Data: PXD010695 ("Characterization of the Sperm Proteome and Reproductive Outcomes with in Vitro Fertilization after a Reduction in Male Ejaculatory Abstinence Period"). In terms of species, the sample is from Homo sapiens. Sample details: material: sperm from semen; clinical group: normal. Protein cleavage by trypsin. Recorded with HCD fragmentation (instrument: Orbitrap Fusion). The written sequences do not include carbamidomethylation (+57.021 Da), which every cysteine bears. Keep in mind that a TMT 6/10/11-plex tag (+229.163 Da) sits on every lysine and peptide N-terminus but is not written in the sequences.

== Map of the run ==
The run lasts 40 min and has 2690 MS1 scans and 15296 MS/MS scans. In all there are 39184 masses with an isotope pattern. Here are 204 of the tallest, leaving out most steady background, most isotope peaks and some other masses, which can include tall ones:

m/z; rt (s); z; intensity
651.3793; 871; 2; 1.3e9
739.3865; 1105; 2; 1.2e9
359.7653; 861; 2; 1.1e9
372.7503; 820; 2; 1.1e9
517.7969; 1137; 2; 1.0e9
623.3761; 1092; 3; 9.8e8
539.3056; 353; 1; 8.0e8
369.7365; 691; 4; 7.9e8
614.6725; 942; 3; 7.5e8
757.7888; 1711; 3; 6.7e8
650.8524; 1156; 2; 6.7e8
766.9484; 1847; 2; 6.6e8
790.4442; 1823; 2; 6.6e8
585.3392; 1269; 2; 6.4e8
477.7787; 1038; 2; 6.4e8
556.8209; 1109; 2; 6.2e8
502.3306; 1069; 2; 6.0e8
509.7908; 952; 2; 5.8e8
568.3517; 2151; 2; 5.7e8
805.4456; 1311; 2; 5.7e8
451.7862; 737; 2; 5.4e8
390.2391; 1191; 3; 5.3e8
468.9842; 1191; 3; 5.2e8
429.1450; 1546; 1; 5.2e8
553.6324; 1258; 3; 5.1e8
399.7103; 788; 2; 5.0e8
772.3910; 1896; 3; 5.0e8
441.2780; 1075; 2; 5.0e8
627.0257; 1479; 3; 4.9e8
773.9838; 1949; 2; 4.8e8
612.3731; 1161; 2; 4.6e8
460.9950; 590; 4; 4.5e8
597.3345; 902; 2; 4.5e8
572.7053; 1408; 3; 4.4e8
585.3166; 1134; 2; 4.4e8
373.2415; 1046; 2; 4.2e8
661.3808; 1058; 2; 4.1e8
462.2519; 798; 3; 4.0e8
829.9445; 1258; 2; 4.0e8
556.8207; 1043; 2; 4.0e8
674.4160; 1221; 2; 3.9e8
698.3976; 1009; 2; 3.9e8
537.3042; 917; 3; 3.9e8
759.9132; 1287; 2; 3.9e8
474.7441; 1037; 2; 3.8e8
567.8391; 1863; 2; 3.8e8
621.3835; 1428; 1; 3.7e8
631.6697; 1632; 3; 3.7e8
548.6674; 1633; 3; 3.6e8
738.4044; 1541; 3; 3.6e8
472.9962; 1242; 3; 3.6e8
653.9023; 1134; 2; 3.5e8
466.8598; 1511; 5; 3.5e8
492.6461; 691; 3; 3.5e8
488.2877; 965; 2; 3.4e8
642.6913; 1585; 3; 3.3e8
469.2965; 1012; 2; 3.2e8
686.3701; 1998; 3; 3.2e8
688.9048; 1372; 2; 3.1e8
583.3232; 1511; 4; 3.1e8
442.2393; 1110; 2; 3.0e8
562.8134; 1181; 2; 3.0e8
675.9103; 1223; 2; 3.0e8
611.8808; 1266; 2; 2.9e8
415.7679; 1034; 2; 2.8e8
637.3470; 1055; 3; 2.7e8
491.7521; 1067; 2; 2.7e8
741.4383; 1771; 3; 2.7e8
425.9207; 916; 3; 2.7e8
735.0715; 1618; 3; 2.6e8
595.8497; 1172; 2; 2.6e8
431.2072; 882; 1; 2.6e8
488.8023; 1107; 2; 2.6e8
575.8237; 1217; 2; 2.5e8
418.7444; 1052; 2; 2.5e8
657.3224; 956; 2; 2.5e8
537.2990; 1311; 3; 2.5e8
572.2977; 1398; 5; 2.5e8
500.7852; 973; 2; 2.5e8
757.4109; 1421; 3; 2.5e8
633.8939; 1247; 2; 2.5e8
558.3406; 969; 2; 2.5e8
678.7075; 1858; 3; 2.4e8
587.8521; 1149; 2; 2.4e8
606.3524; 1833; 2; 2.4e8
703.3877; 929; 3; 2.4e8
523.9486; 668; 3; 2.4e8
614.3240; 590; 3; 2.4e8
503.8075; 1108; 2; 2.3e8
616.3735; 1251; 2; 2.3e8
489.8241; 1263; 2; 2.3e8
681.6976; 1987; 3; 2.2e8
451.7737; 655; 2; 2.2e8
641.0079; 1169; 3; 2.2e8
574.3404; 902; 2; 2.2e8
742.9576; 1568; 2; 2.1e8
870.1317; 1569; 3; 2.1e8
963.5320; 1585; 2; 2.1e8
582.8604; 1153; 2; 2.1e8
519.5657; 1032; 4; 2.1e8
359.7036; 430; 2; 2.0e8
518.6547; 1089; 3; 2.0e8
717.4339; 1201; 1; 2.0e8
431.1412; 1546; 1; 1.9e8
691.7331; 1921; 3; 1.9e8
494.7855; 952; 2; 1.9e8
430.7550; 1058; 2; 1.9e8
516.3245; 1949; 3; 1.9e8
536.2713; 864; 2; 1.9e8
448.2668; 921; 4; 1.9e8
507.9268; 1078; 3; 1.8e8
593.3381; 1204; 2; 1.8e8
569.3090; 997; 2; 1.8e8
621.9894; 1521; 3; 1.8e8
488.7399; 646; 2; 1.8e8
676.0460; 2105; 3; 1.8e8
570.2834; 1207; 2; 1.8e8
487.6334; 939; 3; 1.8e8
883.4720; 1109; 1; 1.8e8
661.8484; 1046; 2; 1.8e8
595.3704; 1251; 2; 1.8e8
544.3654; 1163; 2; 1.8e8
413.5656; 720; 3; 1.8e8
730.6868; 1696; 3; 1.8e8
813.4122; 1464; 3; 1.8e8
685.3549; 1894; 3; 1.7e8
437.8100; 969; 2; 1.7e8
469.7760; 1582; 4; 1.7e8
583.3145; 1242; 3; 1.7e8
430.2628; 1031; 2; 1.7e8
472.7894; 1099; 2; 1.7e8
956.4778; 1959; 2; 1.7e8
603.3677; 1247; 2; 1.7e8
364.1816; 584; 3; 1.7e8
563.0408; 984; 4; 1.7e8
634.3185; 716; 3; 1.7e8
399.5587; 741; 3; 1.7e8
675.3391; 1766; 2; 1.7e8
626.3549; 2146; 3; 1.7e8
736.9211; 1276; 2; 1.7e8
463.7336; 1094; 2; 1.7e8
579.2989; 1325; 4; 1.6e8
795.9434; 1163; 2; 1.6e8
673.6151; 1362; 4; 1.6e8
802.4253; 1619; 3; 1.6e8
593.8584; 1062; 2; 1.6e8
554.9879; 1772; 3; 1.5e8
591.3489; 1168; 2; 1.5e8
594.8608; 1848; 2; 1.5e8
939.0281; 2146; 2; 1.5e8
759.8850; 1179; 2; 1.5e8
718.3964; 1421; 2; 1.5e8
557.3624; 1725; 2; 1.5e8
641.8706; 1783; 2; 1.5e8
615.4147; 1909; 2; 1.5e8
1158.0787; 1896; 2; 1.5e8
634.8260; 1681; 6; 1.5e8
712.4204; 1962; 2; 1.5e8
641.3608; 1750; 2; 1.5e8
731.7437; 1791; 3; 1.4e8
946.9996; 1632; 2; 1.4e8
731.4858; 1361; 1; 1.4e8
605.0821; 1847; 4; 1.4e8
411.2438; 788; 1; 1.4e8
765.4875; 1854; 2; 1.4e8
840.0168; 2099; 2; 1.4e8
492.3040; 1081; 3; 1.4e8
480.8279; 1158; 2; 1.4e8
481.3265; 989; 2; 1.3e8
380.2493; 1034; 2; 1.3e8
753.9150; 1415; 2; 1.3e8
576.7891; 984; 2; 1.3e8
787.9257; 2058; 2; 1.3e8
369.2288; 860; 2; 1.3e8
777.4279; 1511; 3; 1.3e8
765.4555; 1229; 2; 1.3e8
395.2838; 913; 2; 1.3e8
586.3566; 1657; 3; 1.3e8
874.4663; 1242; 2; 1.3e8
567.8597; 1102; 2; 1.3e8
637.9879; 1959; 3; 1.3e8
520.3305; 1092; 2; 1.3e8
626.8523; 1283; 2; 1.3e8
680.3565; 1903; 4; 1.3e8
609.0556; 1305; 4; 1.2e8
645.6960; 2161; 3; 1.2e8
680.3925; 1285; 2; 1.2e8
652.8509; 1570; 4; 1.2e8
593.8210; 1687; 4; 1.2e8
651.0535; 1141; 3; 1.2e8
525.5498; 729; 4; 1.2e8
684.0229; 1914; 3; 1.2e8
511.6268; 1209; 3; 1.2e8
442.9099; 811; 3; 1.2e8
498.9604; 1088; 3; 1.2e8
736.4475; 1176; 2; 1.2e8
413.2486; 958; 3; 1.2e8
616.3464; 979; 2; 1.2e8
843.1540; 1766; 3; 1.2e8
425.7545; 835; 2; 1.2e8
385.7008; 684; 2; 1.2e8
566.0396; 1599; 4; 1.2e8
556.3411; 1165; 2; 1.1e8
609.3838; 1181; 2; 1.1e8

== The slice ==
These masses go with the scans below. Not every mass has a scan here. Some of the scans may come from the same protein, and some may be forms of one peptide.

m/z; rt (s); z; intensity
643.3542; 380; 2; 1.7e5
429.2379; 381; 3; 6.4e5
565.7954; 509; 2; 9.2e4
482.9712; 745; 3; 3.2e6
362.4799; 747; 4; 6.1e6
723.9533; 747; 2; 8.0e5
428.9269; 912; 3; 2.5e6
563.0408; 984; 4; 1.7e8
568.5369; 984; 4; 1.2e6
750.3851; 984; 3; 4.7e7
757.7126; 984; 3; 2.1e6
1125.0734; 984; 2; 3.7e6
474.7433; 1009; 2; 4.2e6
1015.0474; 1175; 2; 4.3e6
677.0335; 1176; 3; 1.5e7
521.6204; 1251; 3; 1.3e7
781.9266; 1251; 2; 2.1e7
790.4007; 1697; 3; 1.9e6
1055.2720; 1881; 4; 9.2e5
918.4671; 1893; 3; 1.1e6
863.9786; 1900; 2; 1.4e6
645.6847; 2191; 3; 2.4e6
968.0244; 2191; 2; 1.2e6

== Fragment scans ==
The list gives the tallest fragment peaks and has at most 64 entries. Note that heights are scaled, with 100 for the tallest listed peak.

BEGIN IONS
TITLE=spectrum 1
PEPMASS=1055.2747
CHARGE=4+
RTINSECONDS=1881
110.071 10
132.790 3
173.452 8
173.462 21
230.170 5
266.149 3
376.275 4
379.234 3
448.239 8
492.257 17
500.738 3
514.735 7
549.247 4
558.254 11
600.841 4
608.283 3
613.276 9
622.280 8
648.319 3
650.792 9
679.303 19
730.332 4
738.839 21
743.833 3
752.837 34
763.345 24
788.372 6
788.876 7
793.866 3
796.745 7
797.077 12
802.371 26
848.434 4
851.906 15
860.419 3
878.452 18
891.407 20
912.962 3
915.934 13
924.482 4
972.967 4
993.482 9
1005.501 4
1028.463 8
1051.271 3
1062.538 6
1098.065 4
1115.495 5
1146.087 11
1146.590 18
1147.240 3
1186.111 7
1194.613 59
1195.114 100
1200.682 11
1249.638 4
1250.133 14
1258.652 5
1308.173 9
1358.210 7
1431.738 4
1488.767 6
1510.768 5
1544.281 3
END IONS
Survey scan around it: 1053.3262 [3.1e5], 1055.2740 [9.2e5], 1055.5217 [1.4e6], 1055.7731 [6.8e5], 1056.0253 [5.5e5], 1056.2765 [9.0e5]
Top hit: W(diox)AEDQHSQGGFVVQPPALWQTEKDDWTVPYGR (0.90)
Source protein: L-amino-acid oxidase (IL4I1, Q96RQ9)
Annotated peaks: y4 492.257; y7 +WTV 878.452; y8 +D 993.482; y12++ 848.434; y14++ +WQ 1005.501; y17++ +PAL 1146.087; y18++ +P 1194.613; y18+++ 796.745; y19++ +Q 1258.652; y20++ +V 1308.173; b1 +W(diox) 448.239; b3 +AE 648.319; b4 +D 763.345; b5 +Q 891.407; b6 +H 1028.463; b6++ 514.735; b7 +S 1115.495; b7++ 558.254; b8++ +Q 622.280; b9++ +G 650.792; b10++ +G 679.303; b11++ +F 752.837; b12++ +V 802.371; b13++ +V 851.906; b14++ +Q 915.934; y19-H2O++ 1249.638; y19-NH3++ 1250.133; b7-H2O++ 549.247; b8-H2O++ 613.276; b11-H2O++ 743.833; internal PPA 266.149; internal PPAL 379.234; H immonium 110.071; cleaved tag 230.170; y18+++ iso1 797.077; y17++ iso1 1146.590; y18++ iso1 1195.114

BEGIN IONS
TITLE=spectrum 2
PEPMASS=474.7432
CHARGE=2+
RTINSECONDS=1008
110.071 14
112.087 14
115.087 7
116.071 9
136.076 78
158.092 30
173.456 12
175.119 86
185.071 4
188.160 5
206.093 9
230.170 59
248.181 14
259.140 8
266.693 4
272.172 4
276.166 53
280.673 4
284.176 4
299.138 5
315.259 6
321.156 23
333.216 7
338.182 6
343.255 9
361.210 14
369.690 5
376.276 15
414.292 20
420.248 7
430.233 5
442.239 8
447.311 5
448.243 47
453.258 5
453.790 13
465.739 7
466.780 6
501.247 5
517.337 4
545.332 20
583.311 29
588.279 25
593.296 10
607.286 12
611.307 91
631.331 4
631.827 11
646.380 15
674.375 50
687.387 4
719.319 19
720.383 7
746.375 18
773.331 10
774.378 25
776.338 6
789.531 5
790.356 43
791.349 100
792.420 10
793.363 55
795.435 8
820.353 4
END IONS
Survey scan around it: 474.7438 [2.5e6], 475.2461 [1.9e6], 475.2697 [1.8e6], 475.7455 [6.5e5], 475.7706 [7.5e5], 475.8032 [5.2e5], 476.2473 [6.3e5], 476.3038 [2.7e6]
Top hit: no peptide assigned

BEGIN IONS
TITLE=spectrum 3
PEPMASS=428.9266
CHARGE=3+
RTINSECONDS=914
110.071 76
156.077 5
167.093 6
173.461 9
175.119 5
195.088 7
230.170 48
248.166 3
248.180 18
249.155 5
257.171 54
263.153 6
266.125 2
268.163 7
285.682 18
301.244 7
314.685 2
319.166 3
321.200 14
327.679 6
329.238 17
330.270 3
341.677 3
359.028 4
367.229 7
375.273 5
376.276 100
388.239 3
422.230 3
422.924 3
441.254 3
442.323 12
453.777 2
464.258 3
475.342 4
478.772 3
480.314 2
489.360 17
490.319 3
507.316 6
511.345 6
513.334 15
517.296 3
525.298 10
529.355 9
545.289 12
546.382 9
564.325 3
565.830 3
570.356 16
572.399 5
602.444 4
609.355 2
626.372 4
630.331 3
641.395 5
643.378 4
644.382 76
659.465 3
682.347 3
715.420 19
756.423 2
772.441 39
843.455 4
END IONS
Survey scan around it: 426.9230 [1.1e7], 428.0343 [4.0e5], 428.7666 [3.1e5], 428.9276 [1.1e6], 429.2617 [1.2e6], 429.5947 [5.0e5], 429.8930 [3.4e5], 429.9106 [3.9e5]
Top hit: VLSDAGHK (0.99)
Source protein: L-amino-acid oxidase (IL4I1, Q96RQ9)
Annotated peaks: y1 +K 376.276; y2 +H 513.334; y2++ 257.171; y3 +G 570.356; y3++ 285.682; y4 +A 641.395; y4++ 321.200; y5 +D 756.423; y6 +S 843.455; y6++ 422.230; y7++ +L 478.772; b1 +V 329.238; b2 +L 442.323; b3 +S 529.355; b4 +D 644.382; b5 +A 715.420; b6 +G 772.441; b3-H2O 511.345; b4-H2O 626.372; a1 301.244; precursor-H2O+++ 422.924; internal GH-CO 167.093; internal GH 195.088; internal AGH 266.125; H immonium 110.071; cleaved tag 230.170

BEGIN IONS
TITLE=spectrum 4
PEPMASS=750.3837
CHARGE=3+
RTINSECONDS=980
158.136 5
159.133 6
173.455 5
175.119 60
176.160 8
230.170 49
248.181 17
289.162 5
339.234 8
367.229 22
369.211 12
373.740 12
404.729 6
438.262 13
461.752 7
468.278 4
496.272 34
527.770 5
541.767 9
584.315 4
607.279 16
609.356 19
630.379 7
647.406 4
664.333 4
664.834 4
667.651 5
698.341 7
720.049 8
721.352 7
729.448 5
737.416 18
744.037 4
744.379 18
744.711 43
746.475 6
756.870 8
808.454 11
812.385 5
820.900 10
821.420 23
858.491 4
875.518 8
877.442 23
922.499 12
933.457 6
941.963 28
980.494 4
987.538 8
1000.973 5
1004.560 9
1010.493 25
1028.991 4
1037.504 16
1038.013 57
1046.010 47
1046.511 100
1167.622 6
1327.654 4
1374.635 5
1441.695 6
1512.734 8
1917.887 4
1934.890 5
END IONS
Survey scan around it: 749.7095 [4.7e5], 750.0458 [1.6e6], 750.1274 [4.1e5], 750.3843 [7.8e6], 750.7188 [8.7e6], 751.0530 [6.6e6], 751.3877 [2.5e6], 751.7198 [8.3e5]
Top hit: HELQANCYEEVKDR (0.99)
Source protein: Cofilin-1 (CFL1, P23528)
Annotated peaks: y1 +R 175.119; y3 +KD 647.406; y4 +V 746.475; y4++ 373.740; y5 +E 875.518; y5++ 438.262; y6 +E 1004.560; y7 +Y 1167.622; y7++ 584.315; y8 +C 1327.654; y8++ 664.333; y9 +N 1441.695; y9++ 721.352; y10 +A 1512.734; y10++ 756.870; y11++ +Q 820.900; y12++ +L 877.442; y13++ +E 941.963; b1 +H 367.229; b2 +E 496.272; b3 +L 609.356; b4 +Q 737.416; b4++ 369.211; b5 +A 808.454; b5++ 404.729; b6 +N 922.499; b6++ 461.752; b7++ +C 541.767; b9 +YE 1374.635; b13++ 1038.013; y3-NH3 630.379; y4-NH3 729.448; y5-NH3 858.491; y6-NH3 987.538; y11-NH3++ 812.385; y13-NH3++ 933.457; a1 339.234; a2 468.278; precursor-H2O+++ 744.379; precursor-NH3+++ 744.711; cleaved tag 230.170; y8++ iso1 664.834

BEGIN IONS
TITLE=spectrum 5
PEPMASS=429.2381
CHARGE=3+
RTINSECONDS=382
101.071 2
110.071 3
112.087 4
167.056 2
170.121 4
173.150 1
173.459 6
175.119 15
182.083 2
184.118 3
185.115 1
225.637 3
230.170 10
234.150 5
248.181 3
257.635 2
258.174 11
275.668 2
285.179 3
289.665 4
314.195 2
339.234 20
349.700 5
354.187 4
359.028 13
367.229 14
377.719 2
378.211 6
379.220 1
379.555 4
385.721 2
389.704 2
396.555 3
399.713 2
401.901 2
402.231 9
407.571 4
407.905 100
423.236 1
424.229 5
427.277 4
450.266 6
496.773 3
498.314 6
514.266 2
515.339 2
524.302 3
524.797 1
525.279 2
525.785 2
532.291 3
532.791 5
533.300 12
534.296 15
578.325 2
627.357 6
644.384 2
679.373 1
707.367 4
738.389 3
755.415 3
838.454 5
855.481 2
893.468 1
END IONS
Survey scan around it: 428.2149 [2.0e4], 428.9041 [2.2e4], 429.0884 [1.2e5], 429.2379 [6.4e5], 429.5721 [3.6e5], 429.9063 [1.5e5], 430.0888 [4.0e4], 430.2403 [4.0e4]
Top hit: HM(ox)QEALRR (0.99)
Source protein: L-amino-acid oxidase (IL4I1, Q96RQ9)
Annotated peaks: y1 +R 175.119; y4 +ALR 515.339; y4++ 258.174; y5 +E 644.384; b1 +H 367.229; b1++ 184.118; b2 +M(ox) 514.266; b2++ 257.635; y2-NH3 314.195; y3-NH3 427.277; y4-NH3 498.314; y5-NH3 627.357; y6-NH3 755.415; y6-H2O++ 377.719; y6-NH3++ 378.211; y7-CH4SO 855.481; b2-CH4SO 450.266; b3-CH4SO 578.325; b4-CH4SO 707.367; a1 339.234; precursor-CH4SO+++ 407.905; precursor-H2O+++ 423.236; Q immonium 101.071; H immonium 110.071; R-NH3 immonium 112.087; cleaved tag 230.170

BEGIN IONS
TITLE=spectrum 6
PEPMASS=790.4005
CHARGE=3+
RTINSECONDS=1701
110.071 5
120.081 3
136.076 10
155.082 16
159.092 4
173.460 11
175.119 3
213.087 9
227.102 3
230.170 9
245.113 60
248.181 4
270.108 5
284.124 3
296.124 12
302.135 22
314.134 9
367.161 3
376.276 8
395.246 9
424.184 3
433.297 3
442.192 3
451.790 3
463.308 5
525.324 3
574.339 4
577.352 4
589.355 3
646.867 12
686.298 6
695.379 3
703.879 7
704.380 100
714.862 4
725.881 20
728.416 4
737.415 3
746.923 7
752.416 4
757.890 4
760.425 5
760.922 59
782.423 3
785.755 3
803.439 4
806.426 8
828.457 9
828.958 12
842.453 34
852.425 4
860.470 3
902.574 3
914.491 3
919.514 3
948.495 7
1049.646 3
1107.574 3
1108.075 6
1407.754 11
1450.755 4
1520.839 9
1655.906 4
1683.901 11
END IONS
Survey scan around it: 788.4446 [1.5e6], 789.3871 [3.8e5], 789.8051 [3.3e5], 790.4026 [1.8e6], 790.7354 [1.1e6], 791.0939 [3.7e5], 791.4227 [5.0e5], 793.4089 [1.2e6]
Top hit: KSDLFQDDLYPDTAGPE (0.99)
Source protein: Coronin-1C (CORO1C, Q9ULV4) (or a close relative)
Annotated peaks: y2 +PE 245.113; y3 +G 302.135; y7 686.298; b3++ +KSD 395.246; b4 +L 902.574; b4++ 451.790; b5 +F 1049.646; b5++ 525.324; b6++ +Q 589.355; b7++ +D 646.867; b8 +D 1407.754; b8++ 704.380; b9 +L 1520.839; b9++ 760.922; b10 +Y 1683.901; b10++ 842.453; b12++ +PD 948.495; y2-H2O 227.102; y3-H2O 284.124; b8-H2O++ 695.379; b9-NH3++ 752.416; a10 1655.906; internal GP 155.082; internal PD 213.087; internal PDT-H2O 296.124; internal PDT 314.134; internal PDTAG 442.192; F immonium 120.081; Y immonium 136.076; cleaved tag 230.170

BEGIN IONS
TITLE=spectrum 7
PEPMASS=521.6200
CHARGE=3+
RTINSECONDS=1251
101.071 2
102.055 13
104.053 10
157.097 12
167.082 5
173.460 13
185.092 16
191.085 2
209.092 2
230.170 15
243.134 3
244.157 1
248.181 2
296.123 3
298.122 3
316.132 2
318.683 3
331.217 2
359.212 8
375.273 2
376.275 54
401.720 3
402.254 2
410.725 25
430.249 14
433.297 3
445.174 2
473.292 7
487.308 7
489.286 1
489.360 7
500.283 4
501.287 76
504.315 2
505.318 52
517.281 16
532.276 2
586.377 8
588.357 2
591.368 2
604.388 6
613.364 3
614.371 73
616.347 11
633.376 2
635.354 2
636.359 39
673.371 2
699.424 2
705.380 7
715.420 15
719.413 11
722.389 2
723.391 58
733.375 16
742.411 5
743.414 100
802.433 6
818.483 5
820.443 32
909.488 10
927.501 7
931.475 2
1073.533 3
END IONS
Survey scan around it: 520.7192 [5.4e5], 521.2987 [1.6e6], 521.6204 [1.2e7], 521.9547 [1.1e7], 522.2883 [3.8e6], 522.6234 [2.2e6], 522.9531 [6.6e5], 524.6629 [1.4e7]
Top hit: EAALEPSMEK (0.99)
Source protein: Growth hormone-inducible transmembrane protein (GHITM, Q9H3K2)
Annotated peaks: y1 +K 376.275; y2 +E 505.318; y3 +M 636.359; y3++ 318.683; y4 +S 723.391; y5 +P 820.443; y5++ 410.725; b1 +E 359.212; b2 +A 430.249; b3 +A 501.287; b4 +L 614.371; b5 +E 743.414; b7 +PS 927.501; y2-H2O 487.308; y2-H2O++ 244.157; y4-H2O 705.380; y5-H2O 802.433; y5-H2O++ 401.720; y6-H2O 931.475; b7-H2O 909.488; a1 331.217; a2 402.254; a3 473.292; a4 586.377; a5 715.420; internal PS-CO 157.097; internal PS-H2O 167.082; internal PS 185.092; internal LE 243.134; internal PSM-H2O 298.122; internal PSM 316.132; internal EPSM 445.174; E immonium 102.055; M immonium 104.053; cleaved tag 230.170

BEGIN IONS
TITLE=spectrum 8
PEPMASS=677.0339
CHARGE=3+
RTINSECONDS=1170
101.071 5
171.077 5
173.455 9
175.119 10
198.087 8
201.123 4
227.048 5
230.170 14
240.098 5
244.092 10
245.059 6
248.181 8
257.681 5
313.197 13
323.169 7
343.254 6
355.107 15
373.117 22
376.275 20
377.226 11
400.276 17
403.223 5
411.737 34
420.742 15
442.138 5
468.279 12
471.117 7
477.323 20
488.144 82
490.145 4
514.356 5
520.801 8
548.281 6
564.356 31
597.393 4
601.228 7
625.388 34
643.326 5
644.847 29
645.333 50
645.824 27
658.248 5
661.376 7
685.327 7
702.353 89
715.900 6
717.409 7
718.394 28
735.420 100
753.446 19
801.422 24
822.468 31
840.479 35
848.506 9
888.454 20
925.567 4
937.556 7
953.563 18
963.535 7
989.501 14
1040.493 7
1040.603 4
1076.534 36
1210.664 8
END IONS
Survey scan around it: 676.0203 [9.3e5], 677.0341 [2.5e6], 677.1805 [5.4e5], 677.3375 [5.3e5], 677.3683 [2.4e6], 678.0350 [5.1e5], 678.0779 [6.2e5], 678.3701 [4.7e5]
Top hit: IGPQQSISTSVGPSASQR (0.99)
Source protein: Ras-related protein Rab-2B (RAB2B, Q8WUD1)
Annotated peaks: y1 +R 175.119; y5 548.281; y6 +P 645.333; y6++ 323.169; y7 +G 702.353; y8 +V 801.422; y9 +S 888.454; y10 +T 989.501; y11 +S 1076.534; b1 +I 343.254; b2 +G 400.276; b4 +PQ 625.388; b5 +Q 753.446; b6 +S 840.479; b7 +I 953.563; b8 +S 1040.603; y7-NH3 685.327; b6-H2O 822.468; b10-H2O 1210.664; a4 597.393; a7 925.567; internal SI 201.123; Q immonium 101.071; cleaved tag 230.170

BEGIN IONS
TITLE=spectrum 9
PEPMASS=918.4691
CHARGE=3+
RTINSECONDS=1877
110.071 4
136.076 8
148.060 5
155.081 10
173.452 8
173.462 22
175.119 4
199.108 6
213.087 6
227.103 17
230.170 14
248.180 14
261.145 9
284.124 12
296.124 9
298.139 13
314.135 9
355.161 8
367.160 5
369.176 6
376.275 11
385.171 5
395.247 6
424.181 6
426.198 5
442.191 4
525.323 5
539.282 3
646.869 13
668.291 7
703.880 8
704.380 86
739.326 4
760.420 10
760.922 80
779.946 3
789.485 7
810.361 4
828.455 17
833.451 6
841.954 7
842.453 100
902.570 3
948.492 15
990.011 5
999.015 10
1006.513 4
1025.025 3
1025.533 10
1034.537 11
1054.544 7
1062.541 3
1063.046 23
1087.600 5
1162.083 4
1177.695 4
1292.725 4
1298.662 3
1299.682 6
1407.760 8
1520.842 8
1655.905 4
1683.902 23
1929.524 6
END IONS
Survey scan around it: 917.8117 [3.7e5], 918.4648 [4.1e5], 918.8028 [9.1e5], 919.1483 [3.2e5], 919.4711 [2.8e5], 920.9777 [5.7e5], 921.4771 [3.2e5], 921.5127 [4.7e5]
Against scan 6, this peptide measures about 384.21 Da heavier. Recurring here: that scan's b7++, b8, b8++, b9, b9++, b10, b10++ and b12++.
Top hit: KSDLFQDDLYPDTAGPEAALE (0.99)
Source protein: Coronin-1C (CORO1C, Q9ULV4) (or a close relative)
Annotated peaks: y1 +E 148.060; y2 +L 261.145; b3 +KSD 789.485; b3++ 395.247; b4 +L 902.570; b5++ +F 525.323; b6 +Q 1177.695; b7 +D 1292.725; b7++ 646.869; b8 +D 1407.760; b8++ 704.380; b9 +L 1520.842; b9++ 760.922; b10 +Y 1683.902; b10++ 842.453; b12++ +PD 948.492; b13++ +T 999.015; b14++ +A 1034.537; b15++ +G 1063.046; b10-H2O++ 833.451; b13-H2O++ 990.011; b14-H2O++ 1025.533; a10 1655.905; internal GP 155.081; internal PE-CO 199.108; internal PD 213.087; internal PE 227.103; internal GPE 284.124; internal PDT-H2O 296.124; internal PEA 298.139; internal PDT 314.135; internal AGPE 355.161; internal PEAA 369.176; internal PDTA 385.171; internal PDTAG 442.191; Y immonium 136.076; cleaved tag 230.170

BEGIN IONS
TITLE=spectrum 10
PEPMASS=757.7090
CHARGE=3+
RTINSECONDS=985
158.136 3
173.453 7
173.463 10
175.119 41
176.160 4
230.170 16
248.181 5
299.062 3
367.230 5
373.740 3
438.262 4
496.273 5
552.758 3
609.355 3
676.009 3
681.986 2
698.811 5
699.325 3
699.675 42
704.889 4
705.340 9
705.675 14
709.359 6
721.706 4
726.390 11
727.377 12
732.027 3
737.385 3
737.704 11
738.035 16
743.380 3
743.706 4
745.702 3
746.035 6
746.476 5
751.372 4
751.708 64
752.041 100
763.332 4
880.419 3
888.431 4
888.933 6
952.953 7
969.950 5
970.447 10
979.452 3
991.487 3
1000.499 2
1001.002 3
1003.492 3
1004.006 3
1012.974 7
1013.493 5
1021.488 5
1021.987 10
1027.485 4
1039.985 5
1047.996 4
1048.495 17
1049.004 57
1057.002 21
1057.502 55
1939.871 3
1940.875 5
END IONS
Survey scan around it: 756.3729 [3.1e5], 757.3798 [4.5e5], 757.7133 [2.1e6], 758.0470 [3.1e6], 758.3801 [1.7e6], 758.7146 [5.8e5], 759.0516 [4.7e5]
Against scan 4, the neutral mass is about 21.98 Da heavier. Recurring here: scan 4's b1, b2, b3, y1, y4, y4++ and y5++. Moved by the same mass, divided by the ion's charge: that scan's b13++ to 1049.004, y12++ to 888.431, y13++ to 952.953.
Top hit: HELQANCYEEVKDR and a sodium ion in place of a proton (+21.982 Da), position not fixed by the fragments (0.90)
Source protein: Cofilin-1 (CFL1, P23528)
Annotated peaks: y1 +R 175.119; y4 +VKD 746.476; y4++ 373.740; y5++ +E 438.262; y12++ 888.431; y13++ +E 952.953; b1 +H 367.230; b2 +E 496.273; b3 +L 609.355; b9++ 698.811; b10++ +E 763.332; b12++ +VK 991.487; b13++ +D 1049.004; precursor-H2O+++ 751.708; precursor-NH3+++ 752.041; cleaved tag 230.170; y12++ iso1 888.933

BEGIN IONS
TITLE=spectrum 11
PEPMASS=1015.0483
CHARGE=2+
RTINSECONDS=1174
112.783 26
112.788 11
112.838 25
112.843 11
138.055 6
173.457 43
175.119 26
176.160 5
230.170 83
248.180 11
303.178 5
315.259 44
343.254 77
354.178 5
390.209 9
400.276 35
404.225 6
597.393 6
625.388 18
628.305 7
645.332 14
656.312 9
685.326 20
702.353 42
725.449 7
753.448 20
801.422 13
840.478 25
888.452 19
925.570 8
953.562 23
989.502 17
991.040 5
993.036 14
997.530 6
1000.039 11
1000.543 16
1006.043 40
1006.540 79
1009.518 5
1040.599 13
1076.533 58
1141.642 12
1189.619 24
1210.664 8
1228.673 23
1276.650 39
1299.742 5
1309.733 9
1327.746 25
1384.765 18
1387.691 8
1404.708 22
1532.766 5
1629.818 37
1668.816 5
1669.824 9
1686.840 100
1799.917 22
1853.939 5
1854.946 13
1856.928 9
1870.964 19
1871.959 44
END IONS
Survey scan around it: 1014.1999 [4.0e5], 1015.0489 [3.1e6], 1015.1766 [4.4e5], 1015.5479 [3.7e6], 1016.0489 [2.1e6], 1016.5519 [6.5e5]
The same neutral mass as scan 8, at another charge and at about the same time. Shared peaks include scan 8's b8, y1, y6, y7, y8, y9, y10 and y11.
Top hit: IGPQQSISTSVGPSASQR (0.99)
Source protein: Ras-related protein Rab-2B (RAB2B, Q8WUD1)
Annotated peaks: y1 +R 175.119; y2 +Q 303.178; y3 +S 390.209; y6 +PSA 645.332; y7 +G 702.353; y8 +V 801.422; y9 +S 888.452; y10 +T 989.502; y11 +S 1076.533; y12 +I 1189.619; y13 +S 1276.650; y14 +Q 1404.708; y15 +Q 1532.766; y16 +P 1629.818; y17 +G 1686.840; b1 +I 343.254; b2 +G 400.276; b4 +PQ 625.388; b5 +Q 753.448; b6 +S 840.478; b7 +I 953.562; b8 +S 1040.599; b9 +T 1141.642; b10 +S 1228.673; b11 +V 1327.746; b12 +G 1384.765; y6-NH3 628.305; y7-NH3 685.326; y14-NH3 1387.691; y17-H2O 1668.816; y17-NH3 1669.824; b10-H2O 1210.664; b11-H2O 1309.733; a1 315.259; a4 597.393; a5 725.449; a7 925.570; a11 1299.742; precursor-H2O++ 1006.043; precursor-NH3++ 1006.540; internal PQQ 354.178; cleaved tag 230.170

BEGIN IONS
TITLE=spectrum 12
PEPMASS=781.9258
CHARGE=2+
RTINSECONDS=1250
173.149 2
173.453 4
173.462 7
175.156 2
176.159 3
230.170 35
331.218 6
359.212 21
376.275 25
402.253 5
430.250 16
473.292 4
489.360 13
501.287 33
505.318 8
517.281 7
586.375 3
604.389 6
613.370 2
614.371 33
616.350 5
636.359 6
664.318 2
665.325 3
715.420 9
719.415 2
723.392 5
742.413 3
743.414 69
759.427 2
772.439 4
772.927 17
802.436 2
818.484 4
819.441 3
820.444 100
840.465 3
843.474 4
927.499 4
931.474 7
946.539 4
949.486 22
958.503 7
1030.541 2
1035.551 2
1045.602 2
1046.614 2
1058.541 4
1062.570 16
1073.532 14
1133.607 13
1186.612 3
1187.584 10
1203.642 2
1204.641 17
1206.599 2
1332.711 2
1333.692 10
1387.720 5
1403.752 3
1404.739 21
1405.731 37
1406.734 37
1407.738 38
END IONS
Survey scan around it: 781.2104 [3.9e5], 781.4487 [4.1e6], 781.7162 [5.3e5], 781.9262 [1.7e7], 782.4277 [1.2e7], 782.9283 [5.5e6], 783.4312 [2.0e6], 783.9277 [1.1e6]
Same neutral mass as scan 7, at another charge and at about the same time. Recurring here: scan 7's b4, b5, b7, y1, y2, y3, y4 and y5.
Top hit: EAALEPSMEK (0.99)
Source protein: Growth hormone-inducible transmembrane protein (GHITM, Q9H3K2)
Annotated peaks: y1 +K 376.275; y2 +E 505.318; y3 +M 636.359; y4 +S 723.392; y5 +P 820.444; y6 +E 949.486; y7 +L 1062.570; y8 +A 1133.607; y9 +A 1204.641; b1 +E 359.212; b2 +A 430.250; b3 +A 501.287; b4 +L 614.371; b5 +E 743.414; b6 +P 840.465; b7 +S 927.499; b8 +M 1058.541; b9 +E 1187.584; y5-H2O 802.436; y6-H2O 931.474; a1 331.218; a2 402.253; a3 473.292; a4 586.375; a5 715.420; a8 1030.541; precursor-H2O++ 772.927; cleaved tag 230.170

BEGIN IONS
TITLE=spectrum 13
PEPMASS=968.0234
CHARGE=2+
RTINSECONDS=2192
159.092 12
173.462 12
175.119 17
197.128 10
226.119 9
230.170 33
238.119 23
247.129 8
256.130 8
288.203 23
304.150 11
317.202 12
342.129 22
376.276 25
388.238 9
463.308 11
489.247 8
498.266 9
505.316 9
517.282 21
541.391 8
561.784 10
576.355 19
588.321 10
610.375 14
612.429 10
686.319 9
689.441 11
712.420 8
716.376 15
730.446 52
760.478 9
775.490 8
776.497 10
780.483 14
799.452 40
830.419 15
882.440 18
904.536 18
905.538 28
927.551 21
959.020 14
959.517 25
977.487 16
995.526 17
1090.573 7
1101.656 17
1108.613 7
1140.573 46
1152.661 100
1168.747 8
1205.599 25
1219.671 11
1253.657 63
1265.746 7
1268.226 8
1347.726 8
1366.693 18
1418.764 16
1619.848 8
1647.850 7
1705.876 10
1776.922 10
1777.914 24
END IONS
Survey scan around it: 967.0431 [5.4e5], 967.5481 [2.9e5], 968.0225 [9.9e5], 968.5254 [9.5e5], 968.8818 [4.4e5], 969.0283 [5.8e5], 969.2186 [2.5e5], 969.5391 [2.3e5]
Top hit: SAEAQNFIDSLIELR (0.99)
Source protein: Dynein regulatory complex protein 10 (IQCD, Q96DY2)
Annotated peaks: y1 +R 175.119; y2 +L 288.203; y6 730.446; y10 1219.671; y11 +Q 1347.726; y12 +A 1418.764; b1 +S 317.202; b2 +A 388.238; b3 +E 517.282; b4 +A 588.321; b5 +Q 716.376; b6 +N 830.419; b7 +F 977.487; b8 +I 1090.573; b9 +D 1205.599; b13 1647.850; a13 1619.848; precursor-H2O++ 959.020; precursor-NH3++ 959.517; cleaved tag 230.170

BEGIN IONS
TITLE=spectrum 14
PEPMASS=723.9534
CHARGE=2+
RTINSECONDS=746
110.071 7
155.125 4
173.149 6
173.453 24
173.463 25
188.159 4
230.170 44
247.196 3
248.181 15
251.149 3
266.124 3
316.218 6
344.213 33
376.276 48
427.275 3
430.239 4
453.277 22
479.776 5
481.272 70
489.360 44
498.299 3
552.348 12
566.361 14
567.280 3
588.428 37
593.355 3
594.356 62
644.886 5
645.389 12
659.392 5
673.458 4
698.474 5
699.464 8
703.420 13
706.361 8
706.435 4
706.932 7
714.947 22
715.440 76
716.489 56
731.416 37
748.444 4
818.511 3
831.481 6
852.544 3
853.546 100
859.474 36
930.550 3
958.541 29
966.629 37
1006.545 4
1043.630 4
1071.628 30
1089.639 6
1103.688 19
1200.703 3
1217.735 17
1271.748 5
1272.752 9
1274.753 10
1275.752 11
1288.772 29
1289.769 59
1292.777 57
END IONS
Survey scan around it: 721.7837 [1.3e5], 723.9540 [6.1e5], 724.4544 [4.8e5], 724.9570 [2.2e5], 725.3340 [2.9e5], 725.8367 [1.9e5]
Top hit: NHLHQVLK (0.99)
Source protein: Dynein regulatory complex protein 10 (IQCD, Q96DY2)
Annotated peaks: y1 +K 376.276; y2 +L 489.360; y3 +V 588.428; y4 +Q 716.489; y5 +H 853.546; y5++ 427.275; y6 +L 966.629; y7 +H 1103.688; y7++ 552.348; b1 +N 344.213; b2 +H 481.272; b3 +L 594.356; b4 +H 731.416; b5 +Q 859.474; b5++ 430.239; b6 +V 958.541; b6++ 479.776; b7 +L 1071.628; y4-H2O 698.474; y4-NH3 699.464; a1 316.218; a2 453.277; a3 566.361; a4 703.420; a5 831.481; a6 930.550; a7 1043.630; precursor-H2O++ 714.947; precursor-NH3++ 715.440; internal HL 251.149; internal HQ 266.124; H immonium 110.071; cleaved tag 230.170

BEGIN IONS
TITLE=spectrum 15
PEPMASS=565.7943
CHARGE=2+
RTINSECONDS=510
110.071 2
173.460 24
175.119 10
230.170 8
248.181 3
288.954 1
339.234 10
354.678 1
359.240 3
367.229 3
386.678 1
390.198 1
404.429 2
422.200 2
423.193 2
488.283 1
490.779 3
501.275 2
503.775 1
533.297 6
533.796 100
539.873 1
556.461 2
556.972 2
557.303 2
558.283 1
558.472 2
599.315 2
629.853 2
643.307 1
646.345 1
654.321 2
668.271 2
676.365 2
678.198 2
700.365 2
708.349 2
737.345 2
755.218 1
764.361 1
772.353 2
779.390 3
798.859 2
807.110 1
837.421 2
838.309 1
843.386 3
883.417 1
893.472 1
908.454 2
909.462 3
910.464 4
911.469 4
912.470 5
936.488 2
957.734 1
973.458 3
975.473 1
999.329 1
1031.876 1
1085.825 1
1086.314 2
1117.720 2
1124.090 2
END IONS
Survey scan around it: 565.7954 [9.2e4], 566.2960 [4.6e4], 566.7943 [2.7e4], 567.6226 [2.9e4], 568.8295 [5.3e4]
Top hit: HM(ox)Q(deam)EALR (0.55); or other (0.45)
Source protein: L-amino-acid oxidase (IL4I1, Q96RQ9), if the peptide is right
Annotated peaks: y1 +R 175.119; y3 +AL 359.240; y4 +E 488.283; y6 +M(ox)Q(deam) 764.361; b1 +H 367.229; b3 +M(ox)Q(deam) 643.307; b4 +E 772.353; b4++ 386.678; b5 +A 843.386; b5++ 422.200; y5-H2O 599.315; y6-CH4SO 700.365; b4-CH4SO 708.349; b5-CH4SO 779.390; a1 339.234; precursor-CH4SO++ 533.796; H immonium 110.071; cleaved tag 230.170

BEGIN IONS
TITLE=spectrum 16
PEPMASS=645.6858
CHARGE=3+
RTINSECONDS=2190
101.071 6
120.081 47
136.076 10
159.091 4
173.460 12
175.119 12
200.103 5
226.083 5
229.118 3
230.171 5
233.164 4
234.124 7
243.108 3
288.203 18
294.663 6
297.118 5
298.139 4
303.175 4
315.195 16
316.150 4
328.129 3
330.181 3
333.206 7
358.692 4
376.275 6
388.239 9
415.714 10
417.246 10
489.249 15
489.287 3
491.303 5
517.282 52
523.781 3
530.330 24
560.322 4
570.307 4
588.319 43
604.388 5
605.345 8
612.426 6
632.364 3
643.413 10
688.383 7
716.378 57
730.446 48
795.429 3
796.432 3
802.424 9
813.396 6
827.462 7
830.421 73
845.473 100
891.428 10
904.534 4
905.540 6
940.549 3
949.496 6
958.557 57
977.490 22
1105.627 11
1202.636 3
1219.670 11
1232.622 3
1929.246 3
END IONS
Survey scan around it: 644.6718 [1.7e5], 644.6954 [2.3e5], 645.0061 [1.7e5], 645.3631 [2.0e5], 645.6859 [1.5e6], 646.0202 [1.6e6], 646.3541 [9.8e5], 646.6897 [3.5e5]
Same neutral mass as scan 13, at another charge and at about the same time. Shared peaks include that scan's b4, b5, b6, b7, y1, y2, y6 and y10.
Top hit: SAEAQNFIDSLIELR (0.99)
Source protein: Dynein regulatory complex protein 10 (IQCD, Q96DY2)
Annotated peaks: y1 +R 175.119; y2 +L 288.203; y3 +E 417.246; y4 +I 530.330; y5 +L 643.413; y6 +S 730.446; y7 +D 845.473; y8 +I 958.557; y9 +F 1105.627; y10 +N 1219.670; b2 +SA 388.239; b3 +E 517.282; b4 +A 588.319; b5 +Q 716.378; b6 +N 830.421; b7 +F 977.490; y7-H2O 827.462; y8-H2O 940.549; y10-NH3 1202.636; b4-H2O 570.307; b6-NH3 813.396; a3 489.287; a4 560.322; a5 688.383; a6 802.424; a7 949.496; internal AQ 200.103; internal ID 229.118; internal QN 243.108; internal IDS-H2O 298.139; internal IDS 316.150; Q immonium 101.071; F immonium 120.081; cleaved tag 230.171

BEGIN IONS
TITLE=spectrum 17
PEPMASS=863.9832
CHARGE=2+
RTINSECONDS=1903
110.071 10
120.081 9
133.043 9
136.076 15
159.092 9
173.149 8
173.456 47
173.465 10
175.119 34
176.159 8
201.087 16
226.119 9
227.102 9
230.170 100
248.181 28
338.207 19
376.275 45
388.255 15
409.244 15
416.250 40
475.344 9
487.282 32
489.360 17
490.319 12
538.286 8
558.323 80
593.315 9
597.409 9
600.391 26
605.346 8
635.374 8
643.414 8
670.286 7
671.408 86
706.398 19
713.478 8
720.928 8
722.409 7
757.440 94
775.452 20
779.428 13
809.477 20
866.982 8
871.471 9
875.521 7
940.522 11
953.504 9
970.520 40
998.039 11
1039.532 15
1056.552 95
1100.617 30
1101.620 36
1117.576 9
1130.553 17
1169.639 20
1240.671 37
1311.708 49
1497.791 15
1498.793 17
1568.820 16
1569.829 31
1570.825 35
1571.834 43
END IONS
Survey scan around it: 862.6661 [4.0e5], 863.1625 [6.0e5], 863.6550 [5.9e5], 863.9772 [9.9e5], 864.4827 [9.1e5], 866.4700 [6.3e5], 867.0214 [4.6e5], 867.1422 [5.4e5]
Top hit: WAALPSDCPLVLR (0.99)
Source protein: Uncharacterized protein C3orf20 (C3orf20, Q8ND61)
Annotated peaks: y1 +R 175.119; y5 597.409; y6 +C 757.440; y9 +PSD 1056.552; y10 +L 1169.639; y11 +A 1240.671; y12 +A 1311.708; b1 +W 416.250; b2 +A 487.282; b3 +A 558.323; b4 +L 671.408; b7 +PSD 970.520; b8 +C 1130.553; y9-NH3 1039.532; a1 388.255; a4 643.414; internal PSDCPL 670.286; C(cam) immonium 133.043; W immonium 159.092; cleaved tag 230.170

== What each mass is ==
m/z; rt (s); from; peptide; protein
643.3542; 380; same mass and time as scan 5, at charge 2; HM(ox)QEALRR; IL4I1
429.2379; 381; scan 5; HM(ox)QEALRR; IL4I1
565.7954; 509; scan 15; HM(ox)Q(deam)EALR (uncertain); IL4I1, if the peptide is right
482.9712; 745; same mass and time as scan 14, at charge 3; NHLHQVLK; IQCD
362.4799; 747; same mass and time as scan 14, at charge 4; NHLHQVLK; IQCD
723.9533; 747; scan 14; NHLHQVLK; IQCD
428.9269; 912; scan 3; VLSDAGHK; IL4I1
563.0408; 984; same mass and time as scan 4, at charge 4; HELQANCYEEVKDR; CFL1
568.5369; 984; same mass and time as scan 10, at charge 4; HELQANCYEEVKDR with a sodium ion in place of a proton (+21.982 Da); the site is not settled; CFL1
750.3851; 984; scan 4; HELQANCYEEVKDR; CFL1
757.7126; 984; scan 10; HELQANCYEEVKDR with a sodium ion in place of a proton (+21.982 Da) (unlocalised); CFL1
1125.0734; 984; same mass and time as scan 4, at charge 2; HELQANCYEEVKDR; CFL1
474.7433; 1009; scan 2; no label; -
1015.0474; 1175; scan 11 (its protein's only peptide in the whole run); IGPQQSISTSVGPSASQR; RAB2B (rests on one peptide)
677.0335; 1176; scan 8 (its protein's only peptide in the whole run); IGPQQSISTSVGPSASQR; RAB2B (rests on one peptide)
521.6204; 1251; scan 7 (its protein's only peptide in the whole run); EAALEPSMEK; GHITM (rests on one peptide)
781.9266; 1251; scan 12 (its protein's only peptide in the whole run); EAALEPSMEK; GHITM (rests on one peptide)
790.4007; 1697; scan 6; KSDLFQDDLYPDTAGPE; CORO1C (or a close relative)
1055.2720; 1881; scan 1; W(diox)AEDQHSQGGFVVQPPALWQTEKDDWTVPYGR; IL4I1
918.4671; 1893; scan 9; KSDLFQDDLYPDTAGPEAALE; CORO1C (or a close relative)
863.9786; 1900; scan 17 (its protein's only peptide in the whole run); WAALPSDCPLVLR; C3orf20 (rests on one peptide)
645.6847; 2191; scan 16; SAEAQNFIDSLIELR; IQCD
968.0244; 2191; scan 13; SAEAQNFIDSLIELR; IQCD

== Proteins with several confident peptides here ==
- Scans 1, 3 and 5: 3 peptides of L-amino-acid oxidase (IL4I1, Q96RQ9). These scans cover residues 77-84, 339-346 and 444-475 of its 567 residues. Scan 15 may belong here too.
- Scans 6 and 9: 2 peptides of Coronin-1C (CORO1C, Q9ULV4). These scans cover residues 353-373 of its 474 residues. Each could also come from a close relative.
- Scans 13, 14 and 16: 2 peptides of Dynein regulatory complex protein 10 (IQCD, Q96DY2). These scans cover residues 177-191 and 256-263 of its 449 residues.